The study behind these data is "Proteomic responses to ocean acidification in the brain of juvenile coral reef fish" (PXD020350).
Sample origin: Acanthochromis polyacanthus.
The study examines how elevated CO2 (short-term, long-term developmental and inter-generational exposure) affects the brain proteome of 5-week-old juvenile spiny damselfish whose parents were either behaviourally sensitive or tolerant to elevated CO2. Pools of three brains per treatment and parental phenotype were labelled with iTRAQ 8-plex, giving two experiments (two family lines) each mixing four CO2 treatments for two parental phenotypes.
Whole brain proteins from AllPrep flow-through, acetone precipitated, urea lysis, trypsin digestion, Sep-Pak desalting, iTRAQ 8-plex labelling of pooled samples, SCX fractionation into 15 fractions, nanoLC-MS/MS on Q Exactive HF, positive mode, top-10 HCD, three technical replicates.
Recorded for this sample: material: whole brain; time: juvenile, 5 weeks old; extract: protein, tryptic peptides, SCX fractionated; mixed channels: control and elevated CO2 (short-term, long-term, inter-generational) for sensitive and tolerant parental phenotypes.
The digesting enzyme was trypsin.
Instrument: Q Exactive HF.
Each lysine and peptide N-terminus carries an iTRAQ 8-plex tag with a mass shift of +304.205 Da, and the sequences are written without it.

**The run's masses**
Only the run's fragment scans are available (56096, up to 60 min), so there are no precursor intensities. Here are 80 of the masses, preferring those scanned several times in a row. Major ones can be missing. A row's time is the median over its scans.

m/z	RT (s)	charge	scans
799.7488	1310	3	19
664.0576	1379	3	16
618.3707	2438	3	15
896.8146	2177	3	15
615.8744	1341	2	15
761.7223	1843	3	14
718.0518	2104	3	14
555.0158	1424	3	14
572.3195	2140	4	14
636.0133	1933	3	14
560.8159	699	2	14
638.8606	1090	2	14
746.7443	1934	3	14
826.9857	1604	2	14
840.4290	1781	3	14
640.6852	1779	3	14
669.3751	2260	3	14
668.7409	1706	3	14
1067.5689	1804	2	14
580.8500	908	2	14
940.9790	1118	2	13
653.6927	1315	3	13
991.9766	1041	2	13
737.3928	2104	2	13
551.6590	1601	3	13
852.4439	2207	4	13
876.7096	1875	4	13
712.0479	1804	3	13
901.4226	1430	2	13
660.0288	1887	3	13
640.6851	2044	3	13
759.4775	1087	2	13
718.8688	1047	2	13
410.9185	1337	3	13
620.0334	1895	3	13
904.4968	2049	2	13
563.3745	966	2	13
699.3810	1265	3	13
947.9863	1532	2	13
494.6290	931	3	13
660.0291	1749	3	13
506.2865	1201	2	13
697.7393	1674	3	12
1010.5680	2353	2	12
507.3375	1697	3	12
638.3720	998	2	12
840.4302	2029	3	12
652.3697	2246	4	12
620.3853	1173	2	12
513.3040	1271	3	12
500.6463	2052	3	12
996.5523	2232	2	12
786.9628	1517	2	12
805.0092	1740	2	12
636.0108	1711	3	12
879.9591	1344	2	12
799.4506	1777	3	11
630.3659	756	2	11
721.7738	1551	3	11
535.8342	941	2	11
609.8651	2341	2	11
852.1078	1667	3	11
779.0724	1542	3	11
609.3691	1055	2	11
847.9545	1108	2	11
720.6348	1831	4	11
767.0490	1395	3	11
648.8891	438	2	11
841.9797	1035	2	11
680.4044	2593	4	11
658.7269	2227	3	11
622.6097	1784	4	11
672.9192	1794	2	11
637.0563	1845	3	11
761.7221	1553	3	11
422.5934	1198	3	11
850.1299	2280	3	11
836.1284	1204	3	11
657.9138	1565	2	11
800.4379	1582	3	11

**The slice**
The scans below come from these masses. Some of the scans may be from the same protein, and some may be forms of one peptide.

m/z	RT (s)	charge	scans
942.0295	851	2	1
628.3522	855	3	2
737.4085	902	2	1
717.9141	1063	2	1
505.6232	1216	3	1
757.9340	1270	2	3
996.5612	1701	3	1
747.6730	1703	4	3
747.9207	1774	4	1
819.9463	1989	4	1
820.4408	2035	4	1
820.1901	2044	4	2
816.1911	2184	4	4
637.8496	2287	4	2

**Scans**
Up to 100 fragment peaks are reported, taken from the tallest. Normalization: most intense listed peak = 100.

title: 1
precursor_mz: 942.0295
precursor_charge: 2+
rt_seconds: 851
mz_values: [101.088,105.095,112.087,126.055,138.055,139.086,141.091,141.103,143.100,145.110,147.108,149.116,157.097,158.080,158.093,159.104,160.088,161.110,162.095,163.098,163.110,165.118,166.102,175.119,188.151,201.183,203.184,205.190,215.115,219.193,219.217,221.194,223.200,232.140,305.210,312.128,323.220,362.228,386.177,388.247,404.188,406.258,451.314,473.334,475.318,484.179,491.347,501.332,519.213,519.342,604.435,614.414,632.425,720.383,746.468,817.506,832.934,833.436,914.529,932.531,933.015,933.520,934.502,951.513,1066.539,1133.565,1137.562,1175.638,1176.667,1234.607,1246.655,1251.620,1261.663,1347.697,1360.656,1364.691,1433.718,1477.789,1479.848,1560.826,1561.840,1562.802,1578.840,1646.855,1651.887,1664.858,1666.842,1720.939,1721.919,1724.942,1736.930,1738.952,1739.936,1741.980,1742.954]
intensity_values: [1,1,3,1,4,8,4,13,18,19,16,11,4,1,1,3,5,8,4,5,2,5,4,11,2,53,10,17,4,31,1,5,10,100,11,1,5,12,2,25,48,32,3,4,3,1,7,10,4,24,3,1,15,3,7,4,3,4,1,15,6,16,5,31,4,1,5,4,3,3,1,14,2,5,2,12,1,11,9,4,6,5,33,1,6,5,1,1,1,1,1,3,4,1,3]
Matches: {"TIINADKDGDGR": "99%"}
From: Protein phosphatase 3, regulatory subunit B, alpha a (PPP3R1, A0A3Q1EJ90)
Annotation: y1 (175.119), y2 (232.140), y4 (404.188), y5 (519.213), y6 (951.513), y7 (1066.539), y8 (1137.562), y9 (1251.620), y10 (1364.691), y11 (1477.789), b1 (406.258), b2 (519.342), b3 (632.425), b4 (746.468), b5 (817.506), b6 (932.531), b8 (1479.848), b10 (1651.887), y1-NH3 (158.093), y2-NH3 (215.115), y4-H2O (386.177), y9-NH3 (1234.607), b2-H2O (501.332), b3-H2O (614.414), b6-H2O (914.529), a2 (491.347), a3 (604.435), precursor-H2O++ (933.015), precursor-NH3++ (933.520), int. DKDG (720.383), imm. R-NH3 (112.087), whole tag (305.210)

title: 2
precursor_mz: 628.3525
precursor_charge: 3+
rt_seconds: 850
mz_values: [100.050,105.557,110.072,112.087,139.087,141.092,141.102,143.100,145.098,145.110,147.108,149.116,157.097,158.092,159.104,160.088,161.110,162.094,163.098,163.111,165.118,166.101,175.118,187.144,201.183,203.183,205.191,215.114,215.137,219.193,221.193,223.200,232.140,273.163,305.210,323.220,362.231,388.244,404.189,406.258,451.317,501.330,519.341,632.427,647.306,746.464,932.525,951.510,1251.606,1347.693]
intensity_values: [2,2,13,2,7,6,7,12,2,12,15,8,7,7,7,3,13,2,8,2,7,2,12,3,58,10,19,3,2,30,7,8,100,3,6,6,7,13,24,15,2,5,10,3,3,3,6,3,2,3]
The same neutral mass as scan 1, in a different charge state and at about the same time. Shared peaks include that scan's b3, b4, b6, y1, y2, y4, y6 and y9.
Matches: {"TIINADKDGDGR": "99%"}
From: Protein phosphatase 3, regulatory subunit B, alpha a (PPP3R1, A0A3Q1EJ90)
Annotation: y1 (175.118), y2 (232.140), y4 (404.189), y6 (951.510), y9 (1251.606), b1 (406.258), b2 (519.341), b3 (632.427), b4 (746.464), b6 (932.525), y1-NH3 (158.092), y2-NH3 (215.114), y10-NH3 (1347.693), b2-H2O (501.330), imm. R-NH3 (112.087), whole tag (305.210)

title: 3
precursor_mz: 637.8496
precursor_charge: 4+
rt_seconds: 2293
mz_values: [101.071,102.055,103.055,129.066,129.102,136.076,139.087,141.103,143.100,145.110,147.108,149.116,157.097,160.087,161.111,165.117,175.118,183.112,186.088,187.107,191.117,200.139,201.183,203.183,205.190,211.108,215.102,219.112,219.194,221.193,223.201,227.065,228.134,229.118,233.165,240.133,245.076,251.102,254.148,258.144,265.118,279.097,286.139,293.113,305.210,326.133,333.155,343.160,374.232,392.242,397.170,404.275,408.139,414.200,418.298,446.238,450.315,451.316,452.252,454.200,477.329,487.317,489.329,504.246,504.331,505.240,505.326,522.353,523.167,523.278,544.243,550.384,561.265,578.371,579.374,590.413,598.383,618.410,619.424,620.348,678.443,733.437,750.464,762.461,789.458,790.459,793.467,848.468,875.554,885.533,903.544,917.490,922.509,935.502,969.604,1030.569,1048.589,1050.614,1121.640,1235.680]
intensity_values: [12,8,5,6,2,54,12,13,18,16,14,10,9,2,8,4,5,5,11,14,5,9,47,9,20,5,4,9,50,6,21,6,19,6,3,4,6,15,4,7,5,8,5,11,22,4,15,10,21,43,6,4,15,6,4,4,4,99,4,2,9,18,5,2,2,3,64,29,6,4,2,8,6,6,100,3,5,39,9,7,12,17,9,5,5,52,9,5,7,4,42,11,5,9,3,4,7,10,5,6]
Matches: no confident match

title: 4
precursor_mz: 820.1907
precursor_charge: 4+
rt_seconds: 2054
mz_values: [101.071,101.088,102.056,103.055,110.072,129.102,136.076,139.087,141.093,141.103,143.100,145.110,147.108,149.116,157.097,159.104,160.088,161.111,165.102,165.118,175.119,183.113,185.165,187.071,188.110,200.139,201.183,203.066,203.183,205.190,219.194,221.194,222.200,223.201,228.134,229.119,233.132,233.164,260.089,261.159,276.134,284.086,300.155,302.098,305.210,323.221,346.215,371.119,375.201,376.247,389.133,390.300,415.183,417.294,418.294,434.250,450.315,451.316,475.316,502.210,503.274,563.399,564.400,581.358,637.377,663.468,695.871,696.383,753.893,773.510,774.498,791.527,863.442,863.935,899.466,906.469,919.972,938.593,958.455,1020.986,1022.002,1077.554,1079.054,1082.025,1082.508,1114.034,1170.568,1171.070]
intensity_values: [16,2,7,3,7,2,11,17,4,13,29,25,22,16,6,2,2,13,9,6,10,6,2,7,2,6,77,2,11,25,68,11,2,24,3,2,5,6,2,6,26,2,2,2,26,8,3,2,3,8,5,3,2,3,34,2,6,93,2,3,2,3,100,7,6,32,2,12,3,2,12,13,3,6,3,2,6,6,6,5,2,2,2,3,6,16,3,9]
Matches: {"IYDM[Oxidation]DKDGYISN[Deamidated]GELFQVLK": "90%"}
From: Protein phosphatase 3, regulatory subunit B, alpha a (PPP3R1, A0A3Q1EJ90)
Annotation: y1 (451.316), y2 (564.400), y3 (663.468), y4 (791.527), y5 (938.593), b1 (418.294), b2 (581.358), b3 (696.383), b6++ (695.871), b10++ (919.972), b14++ (1114.034), b15++ (1170.568), y4-H2O (773.510), y4-NH3 (774.498), a1 (390.300), int. SN[Deamidated]G (260.089), int. N[Deamidated]GE-H2O (284.086), int. GEL (300.155), int. N[Deamidated]GE (302.098), int. FQV (375.201), int. N[Deamidated]GEL (415.183), imm. Q (101.071), imm. E (102.056), imm. Y (136.076), whole tag (305.210)

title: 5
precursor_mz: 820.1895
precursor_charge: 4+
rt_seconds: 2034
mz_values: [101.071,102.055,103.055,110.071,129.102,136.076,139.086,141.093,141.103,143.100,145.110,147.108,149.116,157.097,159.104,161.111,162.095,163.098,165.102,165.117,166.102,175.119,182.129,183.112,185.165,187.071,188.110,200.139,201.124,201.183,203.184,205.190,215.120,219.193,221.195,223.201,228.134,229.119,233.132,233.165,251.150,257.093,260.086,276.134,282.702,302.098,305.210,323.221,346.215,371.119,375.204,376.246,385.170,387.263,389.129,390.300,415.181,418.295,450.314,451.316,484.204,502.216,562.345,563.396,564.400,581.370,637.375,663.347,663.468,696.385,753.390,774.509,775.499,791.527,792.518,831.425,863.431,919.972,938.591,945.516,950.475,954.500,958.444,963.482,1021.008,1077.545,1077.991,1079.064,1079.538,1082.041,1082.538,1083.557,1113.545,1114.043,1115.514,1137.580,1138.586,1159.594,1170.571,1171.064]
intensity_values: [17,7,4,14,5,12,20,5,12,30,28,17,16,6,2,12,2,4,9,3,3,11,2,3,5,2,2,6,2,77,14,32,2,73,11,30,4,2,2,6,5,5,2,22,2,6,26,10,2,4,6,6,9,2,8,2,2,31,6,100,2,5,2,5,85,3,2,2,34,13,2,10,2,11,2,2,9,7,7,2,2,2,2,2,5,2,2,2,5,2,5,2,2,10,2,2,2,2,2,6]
Same precursor as scan 4 and at about the same time. Shared peaks include that scan's b10++, b14++, b15++, y1, y2, y3, y4 and y5.
Matches: {"IYDM[Oxidation]DKDGYISN[Deamidated]GELFQVLK": "95%"}
From: Protein phosphatase 3, regulatory subunit B, alpha a (PPP3R1, A0A3Q1EJ90)
Annotation: y1 (451.316), y2 (564.400), y2++ (282.702), y3 (663.468), y4 (791.527), y5 (938.591), b1 (418.295), b3 (696.385), b5 (958.444), b7++ (753.390), b9++ (863.431), b10++ (919.972), b11++ (963.482), b12++ (1021.008), b14++ (1114.043), b15++ (1170.571), a1 (390.300), int. SN[Deamidated]G (260.086), int. N[Deamidated]GE (302.098), int. FQV (375.204), int. SN[Deamidated]GE (389.129), int. N[Deamidated]GEL (415.181), imm. Q (101.071), imm. E (102.055), imm. Y (136.076), whole tag (305.210), b15++ iso1 (1171.064)

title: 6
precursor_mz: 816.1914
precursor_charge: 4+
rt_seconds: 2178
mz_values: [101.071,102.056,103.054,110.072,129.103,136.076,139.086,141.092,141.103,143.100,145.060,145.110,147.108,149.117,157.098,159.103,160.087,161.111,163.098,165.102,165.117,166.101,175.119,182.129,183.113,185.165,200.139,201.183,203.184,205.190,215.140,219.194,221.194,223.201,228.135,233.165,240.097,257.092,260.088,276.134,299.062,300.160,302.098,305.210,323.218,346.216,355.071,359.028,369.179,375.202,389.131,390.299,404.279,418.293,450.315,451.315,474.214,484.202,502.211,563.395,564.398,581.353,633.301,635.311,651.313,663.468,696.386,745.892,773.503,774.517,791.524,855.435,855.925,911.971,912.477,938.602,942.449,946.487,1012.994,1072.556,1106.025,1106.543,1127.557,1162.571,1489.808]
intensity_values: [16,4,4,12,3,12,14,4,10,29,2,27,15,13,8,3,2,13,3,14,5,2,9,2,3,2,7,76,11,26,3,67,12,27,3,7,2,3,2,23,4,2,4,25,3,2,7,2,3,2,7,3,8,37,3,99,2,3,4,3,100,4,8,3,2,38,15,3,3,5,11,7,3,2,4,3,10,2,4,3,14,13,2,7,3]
Against scan 5, this peptide measures about 15.99 Da lighter. Recurring here: that scan's b1, b3, y1, y2, y3, y4 and y5. Moved by the same mass, divided by the ion's charge: that scan's b5 to 942.449, b9++ to 855.435, b10++ to 911.971, b12++ to 1012.994, b14++ to 1106.025.
Matches: {"IYDMDKDGYISN[Deamidated]GELFQVLK": "90%"}
From: Protein phosphatase 3, regulatory subunit B, alpha a (PPP3R1, A0A3Q1EJ90)
Annotation: y1 (451.315), y2 (564.398), y3 (663.468), y4 (791.524), y5 (938.602), b1 (418.293), b2 (581.353), b3 (696.386), b5 (942.449), b9++ (855.435), b10++ (911.971), b12++ (1012.994), b14++ (1106.025), b15++ (1162.571), b11-H2O++ (946.487), a1 (390.299), int. SN[Deamidated]G (260.088), int. N[Deamidated]GE (302.098), int. FQV (375.202), int. SN[Deamidated]GE (389.131), imm. Q (101.071), imm. E (102.056), imm. Y (136.076), whole tag (305.210), b10++ iso1 (912.477)

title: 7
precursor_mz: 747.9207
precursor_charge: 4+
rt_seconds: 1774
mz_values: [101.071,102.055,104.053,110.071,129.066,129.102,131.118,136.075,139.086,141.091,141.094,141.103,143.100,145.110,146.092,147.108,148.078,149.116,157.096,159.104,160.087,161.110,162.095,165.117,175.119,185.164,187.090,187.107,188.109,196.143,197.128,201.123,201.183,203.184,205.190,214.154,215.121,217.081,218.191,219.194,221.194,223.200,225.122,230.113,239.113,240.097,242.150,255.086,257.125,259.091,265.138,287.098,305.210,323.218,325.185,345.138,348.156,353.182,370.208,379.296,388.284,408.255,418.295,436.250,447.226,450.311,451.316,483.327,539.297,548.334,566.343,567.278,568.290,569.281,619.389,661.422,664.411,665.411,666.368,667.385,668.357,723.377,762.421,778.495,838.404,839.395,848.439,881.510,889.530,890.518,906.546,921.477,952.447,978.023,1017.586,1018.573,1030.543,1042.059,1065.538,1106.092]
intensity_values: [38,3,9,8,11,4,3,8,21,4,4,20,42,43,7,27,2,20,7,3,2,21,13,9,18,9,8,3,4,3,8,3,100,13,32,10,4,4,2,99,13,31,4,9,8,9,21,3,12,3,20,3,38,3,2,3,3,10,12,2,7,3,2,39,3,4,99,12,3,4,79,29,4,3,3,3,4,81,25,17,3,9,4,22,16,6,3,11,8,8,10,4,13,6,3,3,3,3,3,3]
Matches: {"MMVGN[Deamidated]NLKDTQLQQIVDK": "95%"}
From: Protein phosphatase 3, regulatory subunit B, alpha a (PPP3R1, A0A3Q1EJ90)
Annotation: y1 (451.316), y2 (566.343), y3 (665.411), y4 (778.495), y5 (906.546), b1 (436.250), b3 (666.368), b4 (723.377), b5 (838.404), b6 (952.447), b7 (1065.538), b11++ (921.477), b12++ (978.023), b13++ (1042.059), b14++ (1106.092), y2-H2O (548.334), y5-NH3 (889.530), y6-NH3 (1017.586), b10-H2O++ (848.439), a1 (408.255), a2 (539.297), int. GN[Deamidated]N (287.098), int. DTQ (345.138), int. QLQ (370.208), imm. Q (101.071), imm. M (104.053), whole tag (305.210)

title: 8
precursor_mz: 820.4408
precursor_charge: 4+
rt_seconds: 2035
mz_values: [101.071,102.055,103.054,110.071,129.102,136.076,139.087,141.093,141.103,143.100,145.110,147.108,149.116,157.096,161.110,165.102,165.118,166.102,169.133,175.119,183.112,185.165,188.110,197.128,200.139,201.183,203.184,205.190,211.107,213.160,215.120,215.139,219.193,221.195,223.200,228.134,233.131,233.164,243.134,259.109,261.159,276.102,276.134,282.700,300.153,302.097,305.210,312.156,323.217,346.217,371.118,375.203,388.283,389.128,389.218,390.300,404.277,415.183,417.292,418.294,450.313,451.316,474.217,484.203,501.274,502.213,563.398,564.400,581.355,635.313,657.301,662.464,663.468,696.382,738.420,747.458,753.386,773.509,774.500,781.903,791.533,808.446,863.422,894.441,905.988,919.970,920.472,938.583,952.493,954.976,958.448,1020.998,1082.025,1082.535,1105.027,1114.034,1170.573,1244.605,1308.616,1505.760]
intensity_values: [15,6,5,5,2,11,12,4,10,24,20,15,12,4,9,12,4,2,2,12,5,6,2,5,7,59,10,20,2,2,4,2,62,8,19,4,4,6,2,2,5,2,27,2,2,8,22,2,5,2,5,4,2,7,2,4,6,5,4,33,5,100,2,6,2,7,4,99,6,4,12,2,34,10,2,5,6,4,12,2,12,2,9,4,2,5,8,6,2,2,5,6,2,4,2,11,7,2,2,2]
Matches: {"IYDM[Oxidation]DKDGYISN[Deamidated]GELFQVLK at M+1": "90%"}
From: Protein phosphatase 3, regulatory subunit B, alpha a (PPP3R1, A0A3Q1EJ90)
Annotation: y1 (451.316), y2 (564.400), y2++ (282.700), y3 (663.468), y4 (791.533), y5 (938.583), b1 (418.294), b2 (581.355), b3 (696.382), b5 (958.448), b7 (1505.760), b7++ (753.386), b8++ (781.903), b9++ (863.422), b10++ (919.970), b12++ (1020.998), b14++ (1114.034), b15++ (1170.573), y4-H2O (773.509), y4-NH3 (774.500), b5-CH4SO (894.441), b11-NH3++ (954.976), b14-H2O++ (1105.027), a1 (390.300), int. GEL (300.153), int. N[Deamidated]GE (302.097), int. FQV (375.203), int. SN[Deamidated]GE (389.128), int. LFQ (389.218), int. N[Deamidated]GEL (415.183), imm. Q (101.071), imm. E (102.055), imm. Y (136.076), whole tag (305.210), b10++ iso1 (920.472)

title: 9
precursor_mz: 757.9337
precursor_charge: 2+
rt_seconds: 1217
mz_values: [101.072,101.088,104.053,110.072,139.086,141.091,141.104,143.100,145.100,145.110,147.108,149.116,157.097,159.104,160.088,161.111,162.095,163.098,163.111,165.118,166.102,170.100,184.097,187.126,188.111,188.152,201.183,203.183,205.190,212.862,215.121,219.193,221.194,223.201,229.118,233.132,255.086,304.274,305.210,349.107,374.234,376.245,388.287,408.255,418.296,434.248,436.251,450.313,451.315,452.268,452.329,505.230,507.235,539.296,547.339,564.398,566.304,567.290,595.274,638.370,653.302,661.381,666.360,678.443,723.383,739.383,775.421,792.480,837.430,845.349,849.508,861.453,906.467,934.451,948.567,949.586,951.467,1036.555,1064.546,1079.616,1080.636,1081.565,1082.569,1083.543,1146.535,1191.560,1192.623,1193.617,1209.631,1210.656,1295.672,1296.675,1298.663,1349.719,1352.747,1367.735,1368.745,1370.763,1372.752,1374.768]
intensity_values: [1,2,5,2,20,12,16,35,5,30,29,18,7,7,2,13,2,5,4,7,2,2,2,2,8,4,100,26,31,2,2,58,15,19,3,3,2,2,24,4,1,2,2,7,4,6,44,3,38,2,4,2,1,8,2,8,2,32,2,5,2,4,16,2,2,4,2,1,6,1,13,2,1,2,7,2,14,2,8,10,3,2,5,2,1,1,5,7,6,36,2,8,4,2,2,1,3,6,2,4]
Relative to scan 7, the neutral mass is about 1473.80 Da lighter. Recurring here: scan 7's b1, b3, b4 and y1.
Matches: {"MMVGNNLK": "99%"}
From: Protein phosphatase 3, regulatory subunit B, alpha a (PPP3R1, A0A3Q1EJ90)
Annotation: y1 (451.315), y2 (564.398), y3 (678.443), y4 (792.480), y5 (849.508), y6 (948.567), y7 (1079.616), b1 (436.251), b2 (567.290), b3 (666.360), b4 (723.383), b5 (837.430), b6 (951.467), b7 (1064.546), b6-NH3 (934.451), a1 (408.255), a2 (539.296), a3 (638.370), a7 (1036.555), imm. M (104.053), whole tag (305.210)

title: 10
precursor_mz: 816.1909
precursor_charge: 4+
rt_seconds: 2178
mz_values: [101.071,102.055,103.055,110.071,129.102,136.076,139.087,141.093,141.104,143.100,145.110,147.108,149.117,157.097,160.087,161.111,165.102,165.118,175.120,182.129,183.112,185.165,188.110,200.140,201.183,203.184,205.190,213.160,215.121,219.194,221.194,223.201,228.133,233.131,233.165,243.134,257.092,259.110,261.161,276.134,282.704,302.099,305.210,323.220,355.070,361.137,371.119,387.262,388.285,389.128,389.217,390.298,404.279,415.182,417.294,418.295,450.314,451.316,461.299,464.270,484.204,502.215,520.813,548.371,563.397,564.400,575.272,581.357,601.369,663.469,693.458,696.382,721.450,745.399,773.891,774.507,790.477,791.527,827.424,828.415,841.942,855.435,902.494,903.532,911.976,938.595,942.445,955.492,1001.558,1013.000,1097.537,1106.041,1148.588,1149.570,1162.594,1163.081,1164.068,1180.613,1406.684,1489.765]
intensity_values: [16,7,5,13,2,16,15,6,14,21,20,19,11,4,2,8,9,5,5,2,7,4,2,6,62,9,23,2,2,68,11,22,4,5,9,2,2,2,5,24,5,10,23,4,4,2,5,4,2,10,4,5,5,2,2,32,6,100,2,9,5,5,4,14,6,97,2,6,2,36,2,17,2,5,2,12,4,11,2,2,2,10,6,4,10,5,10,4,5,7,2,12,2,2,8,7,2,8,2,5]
The same precursor as scan 6 and at about the same time. The peaks in common include scan 6's b10++, b12++, b14++, y1, y2, y3, y4 and y5.
Matches: {"IYDMDKDGYISN[Deamidated]GELFQVLK": "95%"}
From: Protein phosphatase 3, regulatory subunit B, alpha a (PPP3R1, A0A3Q1EJ90)
Annotation: y1 (451.316), y2 (564.400), y2++ (282.704), y3 (663.469), y4 (791.527), y5 (938.595), b1 (418.295), b2 (581.357), b3 (696.382), b4 (827.424), b5 (942.445), b7 (1489.765), b7++ (745.399), b9++ (855.435), b10++ (911.976), b11++ (955.492), b12++ (1013.000), b14++ (1106.041), y4-NH3 (774.507), a1 (390.298), int. N[Deamidated]GE (302.099), int. SN[Deamidated]GE (389.128), int. LFQ (389.217), int. N[Deamidated]GEL (415.182), imm. Q (101.071), imm. E (102.055), imm. Y (136.076), whole tag (305.210)

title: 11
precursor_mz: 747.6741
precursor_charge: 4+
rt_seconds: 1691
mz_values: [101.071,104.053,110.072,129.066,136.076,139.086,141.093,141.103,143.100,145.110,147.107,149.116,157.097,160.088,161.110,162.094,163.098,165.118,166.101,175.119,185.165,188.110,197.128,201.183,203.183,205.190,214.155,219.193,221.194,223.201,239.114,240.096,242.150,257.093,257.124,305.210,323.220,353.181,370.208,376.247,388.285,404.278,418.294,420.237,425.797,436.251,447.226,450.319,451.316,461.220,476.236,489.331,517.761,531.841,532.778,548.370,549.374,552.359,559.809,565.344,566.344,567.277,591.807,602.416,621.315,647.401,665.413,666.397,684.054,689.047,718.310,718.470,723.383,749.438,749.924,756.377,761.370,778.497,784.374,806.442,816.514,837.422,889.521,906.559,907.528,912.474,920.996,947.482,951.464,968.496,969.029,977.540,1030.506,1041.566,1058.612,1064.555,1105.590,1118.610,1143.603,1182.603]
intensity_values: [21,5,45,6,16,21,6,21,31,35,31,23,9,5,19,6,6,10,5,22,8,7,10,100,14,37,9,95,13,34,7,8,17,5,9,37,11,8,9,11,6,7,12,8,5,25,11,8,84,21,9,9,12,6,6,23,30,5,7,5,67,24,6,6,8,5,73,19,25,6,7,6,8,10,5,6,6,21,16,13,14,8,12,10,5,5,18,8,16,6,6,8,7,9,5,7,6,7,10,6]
Against scan 7, this peptide measures about 0.99 Da lighter. Shared peaks include that scan's b1, b4, y1, y2, y3, y4 and y5. Moved by the same mass, divided by the ion's charge: scan 7's b5 to 837.422, b6 to 951.464, b7 to 1064.555, b11++ to 920.996, b12++ to 977.540.
Matches: {"MMVGNNLKDTQLQQIVDK": "99%"}
From: Protein phosphatase 3, regulatory subunit B, alpha a (PPP3R1, A0A3Q1EJ90)
Annotation: y1 (451.316), y2 (566.344), y3 (665.413), y4 (778.497), y5 (906.559), b1 (436.251), b4 (723.383), b5 (837.422), b6 (951.464), b7 (1064.555), b9++ (806.442), b11++ (920.996), b12++ (977.540), b13++ (1041.566), b14++ (1105.590), y3-H2O (647.401), y5-NH3 (889.521), y7-H2O++ (565.344), b11-NH3++ (912.474), b12-NH3++ (969.029), int. QLQ (370.208), imm. Q (101.071), imm. M (104.053), whole tag (305.210)

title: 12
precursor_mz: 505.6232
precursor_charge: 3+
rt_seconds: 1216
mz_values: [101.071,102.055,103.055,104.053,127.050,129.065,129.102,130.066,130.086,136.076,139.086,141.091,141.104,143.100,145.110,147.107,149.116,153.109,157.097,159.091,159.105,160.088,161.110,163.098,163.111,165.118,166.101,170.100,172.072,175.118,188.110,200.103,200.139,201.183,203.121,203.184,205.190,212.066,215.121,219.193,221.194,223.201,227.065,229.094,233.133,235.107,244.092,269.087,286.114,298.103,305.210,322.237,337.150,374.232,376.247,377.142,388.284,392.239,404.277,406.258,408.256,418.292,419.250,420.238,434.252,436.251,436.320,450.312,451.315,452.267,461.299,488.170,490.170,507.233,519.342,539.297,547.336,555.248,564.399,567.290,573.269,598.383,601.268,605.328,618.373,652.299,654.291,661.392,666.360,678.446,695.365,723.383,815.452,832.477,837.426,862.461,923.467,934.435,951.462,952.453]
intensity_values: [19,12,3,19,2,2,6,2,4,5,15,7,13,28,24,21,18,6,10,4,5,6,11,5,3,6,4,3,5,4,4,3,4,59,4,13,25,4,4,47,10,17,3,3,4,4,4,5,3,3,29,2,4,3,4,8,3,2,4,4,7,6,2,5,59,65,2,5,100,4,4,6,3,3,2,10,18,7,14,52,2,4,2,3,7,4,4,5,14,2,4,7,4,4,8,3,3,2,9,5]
Same neutral mass as scan 9, at another charge and at about the same time. The peaks in common include that scan's b2, b3, b4, b5, b6, y1, y2 and y3.
Matches: {"MMVGNNLK": "99%"}
From: Protein phosphatase 3, regulatory subunit B, alpha a (PPP3R1, A0A3Q1EJ90)
Annotation: y1 (451.315), y2 (564.399), y3 (678.446), b1 (436.251), b2 (567.290), b3 (666.360), b4 (723.383), b5 (837.426), b6 (951.462), y5-NH3 (832.477), b6-NH3 (934.435), a1 (408.256), a2 (539.297), a6 (923.467), int. GNN (286.114), imm. M (104.053), whole tag (305.210)

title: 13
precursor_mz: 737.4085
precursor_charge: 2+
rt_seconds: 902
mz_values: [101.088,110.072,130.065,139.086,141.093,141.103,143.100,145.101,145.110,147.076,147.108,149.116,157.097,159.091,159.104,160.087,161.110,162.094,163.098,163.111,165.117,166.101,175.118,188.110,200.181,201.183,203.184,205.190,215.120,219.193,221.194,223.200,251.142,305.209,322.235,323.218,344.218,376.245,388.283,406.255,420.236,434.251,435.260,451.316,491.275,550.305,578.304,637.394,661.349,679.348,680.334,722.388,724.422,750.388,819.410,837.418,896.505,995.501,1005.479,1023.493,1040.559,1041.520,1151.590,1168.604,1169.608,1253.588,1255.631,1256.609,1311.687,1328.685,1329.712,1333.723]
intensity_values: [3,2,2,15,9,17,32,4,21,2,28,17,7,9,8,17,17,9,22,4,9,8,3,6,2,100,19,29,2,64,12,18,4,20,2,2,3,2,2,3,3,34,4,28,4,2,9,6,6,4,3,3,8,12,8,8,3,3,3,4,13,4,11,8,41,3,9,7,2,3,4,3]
Matches: {"EGSTASWK": "99%"}
From: Actin-like 6A (A0A3Q1GH02)
Annotation: y1 (451.316), y2 (637.394), y3 (724.422), y5 (896.505), y7 (1040.559), b1 (434.251), b2 (491.275), b3 (578.304), b4 (679.348), b5 (750.388), b6 (837.418), b7 (1023.493), b6-H2O (819.410), b7-H2O (1005.479), a1 (406.255), a3 (550.305), a5 (722.388), a7 (995.501), imm. W (159.091), whole tag (305.209)

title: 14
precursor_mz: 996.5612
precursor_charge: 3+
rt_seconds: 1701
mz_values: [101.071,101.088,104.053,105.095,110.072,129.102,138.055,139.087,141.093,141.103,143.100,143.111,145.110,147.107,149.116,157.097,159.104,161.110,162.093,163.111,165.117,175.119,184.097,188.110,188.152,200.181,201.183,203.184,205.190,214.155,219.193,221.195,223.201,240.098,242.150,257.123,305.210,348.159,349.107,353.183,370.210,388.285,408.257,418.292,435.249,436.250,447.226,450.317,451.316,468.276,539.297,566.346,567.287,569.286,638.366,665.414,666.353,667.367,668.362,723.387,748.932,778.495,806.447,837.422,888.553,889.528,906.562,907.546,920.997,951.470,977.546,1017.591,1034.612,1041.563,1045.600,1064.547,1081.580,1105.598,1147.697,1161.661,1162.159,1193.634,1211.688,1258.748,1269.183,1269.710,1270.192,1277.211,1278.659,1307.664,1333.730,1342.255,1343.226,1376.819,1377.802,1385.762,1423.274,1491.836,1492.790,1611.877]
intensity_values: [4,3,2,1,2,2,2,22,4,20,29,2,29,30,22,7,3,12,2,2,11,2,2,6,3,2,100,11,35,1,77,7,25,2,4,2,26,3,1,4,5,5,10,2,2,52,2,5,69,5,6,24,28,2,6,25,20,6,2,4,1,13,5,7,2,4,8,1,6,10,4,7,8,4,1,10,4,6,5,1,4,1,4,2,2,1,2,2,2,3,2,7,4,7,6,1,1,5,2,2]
The same neutral mass as scan 11, in a different charge state and at about the same time. Shared peaks include that scan's b12++, b13++, b14++, y1, y2, y3, y4 and y5.
Matches: {"MMVGNNLKDTQLQQIVDK": "99%"}
From: Protein phosphatase 3, regulatory subunit B, alpha a (PPP3R1, A0A3Q1EJ90)
Annotation: y1 (451.316), y2 (566.346), y3 (665.414), y4 (778.495), y5 (906.562), y6 (1034.612), y7 (1147.697), y9 (1376.819), y10 (1491.836), y15++ (1161.661), b1 (436.250), b2 (567.287), b3 (666.353), b4 (723.387), b5 (837.422), b6 (951.470), b7 (1064.547), b8++ (748.932), b9 (1611.877), b9++ (806.447), b11++ (920.997), b12++ (977.546), b13++ (1041.563), b14++ (1105.598), b15++ (1162.159), b16++ (1211.688), b17++ (1269.183), y5-H2O (888.553), y5-NH3 (889.528), y6-NH3 (1017.591), y8-NH3 (1258.748), a1 (408.257), a2 (539.297), a3 (638.366), int. QLQ (370.210), imm. Q (101.071), imm. M (104.053), whole tag (305.210)

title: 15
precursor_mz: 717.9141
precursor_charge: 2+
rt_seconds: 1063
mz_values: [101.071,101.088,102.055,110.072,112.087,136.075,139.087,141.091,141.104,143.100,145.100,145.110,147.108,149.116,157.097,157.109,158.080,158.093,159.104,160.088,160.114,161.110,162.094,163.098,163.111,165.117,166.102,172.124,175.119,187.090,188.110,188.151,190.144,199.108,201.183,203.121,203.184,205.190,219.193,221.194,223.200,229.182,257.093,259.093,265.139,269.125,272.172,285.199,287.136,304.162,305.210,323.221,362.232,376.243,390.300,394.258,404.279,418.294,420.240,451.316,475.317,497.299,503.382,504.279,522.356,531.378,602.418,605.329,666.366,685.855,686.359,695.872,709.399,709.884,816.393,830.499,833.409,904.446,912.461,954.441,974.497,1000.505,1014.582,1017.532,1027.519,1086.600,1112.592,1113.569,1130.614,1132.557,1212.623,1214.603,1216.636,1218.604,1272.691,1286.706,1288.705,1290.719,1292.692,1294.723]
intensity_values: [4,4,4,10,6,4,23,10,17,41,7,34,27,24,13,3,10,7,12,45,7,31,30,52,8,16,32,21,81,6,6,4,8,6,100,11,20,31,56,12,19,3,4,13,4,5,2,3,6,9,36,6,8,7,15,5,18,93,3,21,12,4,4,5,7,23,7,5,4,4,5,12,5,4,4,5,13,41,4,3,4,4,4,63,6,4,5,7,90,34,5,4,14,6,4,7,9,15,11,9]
Matches: {"LIANNTTVER": "99%"}
From: Actin-like 6A (A0A3Q1GH02)
Annotation: y1 (175.119), y2 (304.162), y4 (504.279), y5 (605.329), y7 (833.409), y8 (904.446), y9 (1017.532), b1 (418.294), b2 (531.378), b3 (602.418), b5 (830.499), y1-H2O (157.109), y1-NH3 (158.093), y2-NH3 (287.136), y7-NH3 (816.393), y9-NH3 (1000.505), b7-H2O (1014.582), a1 (390.300), a2 (503.382), precursor-NH3++ (709.399), imm. E (102.055), imm. R-NH3 (112.087)

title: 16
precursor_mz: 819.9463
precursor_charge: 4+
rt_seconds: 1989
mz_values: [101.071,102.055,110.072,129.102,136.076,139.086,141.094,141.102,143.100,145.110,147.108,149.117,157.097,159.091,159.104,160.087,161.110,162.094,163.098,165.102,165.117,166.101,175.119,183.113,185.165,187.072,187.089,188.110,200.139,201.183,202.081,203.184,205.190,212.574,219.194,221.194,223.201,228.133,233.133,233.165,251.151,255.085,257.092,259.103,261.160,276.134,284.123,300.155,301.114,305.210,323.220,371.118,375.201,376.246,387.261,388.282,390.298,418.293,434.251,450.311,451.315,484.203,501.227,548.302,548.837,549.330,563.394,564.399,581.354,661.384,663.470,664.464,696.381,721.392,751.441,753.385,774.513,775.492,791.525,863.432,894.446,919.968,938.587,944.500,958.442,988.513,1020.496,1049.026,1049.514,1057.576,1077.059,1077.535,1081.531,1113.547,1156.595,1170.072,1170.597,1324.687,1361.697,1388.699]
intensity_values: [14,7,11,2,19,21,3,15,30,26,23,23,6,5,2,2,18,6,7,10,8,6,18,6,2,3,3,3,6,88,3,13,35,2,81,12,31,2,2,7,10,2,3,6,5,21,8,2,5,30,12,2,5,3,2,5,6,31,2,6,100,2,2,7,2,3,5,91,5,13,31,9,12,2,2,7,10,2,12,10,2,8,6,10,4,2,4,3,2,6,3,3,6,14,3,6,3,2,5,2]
Compared with scan 5, this peptide measures about 0.97 Da lighter. The peaks in common include scan 5's b7++, b9++, b10++, y1, y2, y3, y4 and y5. Shifted by that mass, divided by the ion's charge: that scan's b14++ to 1113.547, b15++ to 1170.072.
Matches: {"IYDM[Oxidation]DKDGYISNGELFQVLK": "99%"}
From: Protein phosphatase 3, regulatory subunit B, alpha a (PPP3R1, A0A3Q1EJ90)
Annotation: y1 (451.315), y2 (564.399), y3 (663.470), y4 (791.525), y5 (938.587), b1 (418.293), b2 (581.354), b3 (696.381), b5 (958.442), b7++ (753.385), b9++ (863.432), b10++ (919.968), b12++ (1020.496), b13++ (1049.026), b14++ (1113.547), b15++ (1170.072), b5-CH4SO (894.446), a1 (390.298), int. SNG (259.103), int. GEL (300.155), int. NGE (301.114), int. FQV (375.201), imm. Q (101.071), imm. E (102.055), imm. Y (136.076), whole tag (305.210)

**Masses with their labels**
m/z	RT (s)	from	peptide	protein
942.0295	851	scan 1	TIINADKDGDGR	PPP3R1
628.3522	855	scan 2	TIINADKDGDGR	PPP3R1
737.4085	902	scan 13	EGSTASWK	Actin-like 6A (A0A3Q1GH02)
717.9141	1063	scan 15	LIANNTTVER	Actin-like 6A (A0A3Q1GH02)
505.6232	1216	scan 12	MMVGNNLK	PPP3R1
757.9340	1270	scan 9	MMVGNNLK	PPP3R1
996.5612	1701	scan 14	MMVGNNLKDTQLQQIVDK	PPP3R1
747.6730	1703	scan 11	MMVGNNLKDTQLQQIVDK	PPP3R1
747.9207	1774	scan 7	MMVGN[Deamidated]NLKDTQLQQIVDK	PPP3R1
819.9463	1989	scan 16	IYDM[Oxidation]DKDGYISNGELFQVLK	PPP3R1
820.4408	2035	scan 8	IYDM[Oxidation]DKDGYISN[Deamidated]GELFQVLK at M+1	PPP3R1
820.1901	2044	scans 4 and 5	IYDM[Oxidation]DKDGYISN[Deamidated]GELFQVLK	PPP3R1
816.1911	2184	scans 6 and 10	IYDMDKDGYISN[Deamidated]GELFQVLK	PPP3R1
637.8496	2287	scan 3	unassigned	-

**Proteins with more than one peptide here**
- Scans 1, 2, 4, 5, 6, 7, 8, 9, 10, 11, 12, 14 and 16: 4 peptides of Protein phosphatase 3, regulatory subunit B, alpha a (PPP3R1, A0A3Q1EJ90). These scans cover residues 98-147 of its 170 residues.
- Scans 13 and 15: 2 peptides of Actin-like 6A (A0A3Q1GH02). These scans cover residues 212-219 and 361-370 of its 410 residues.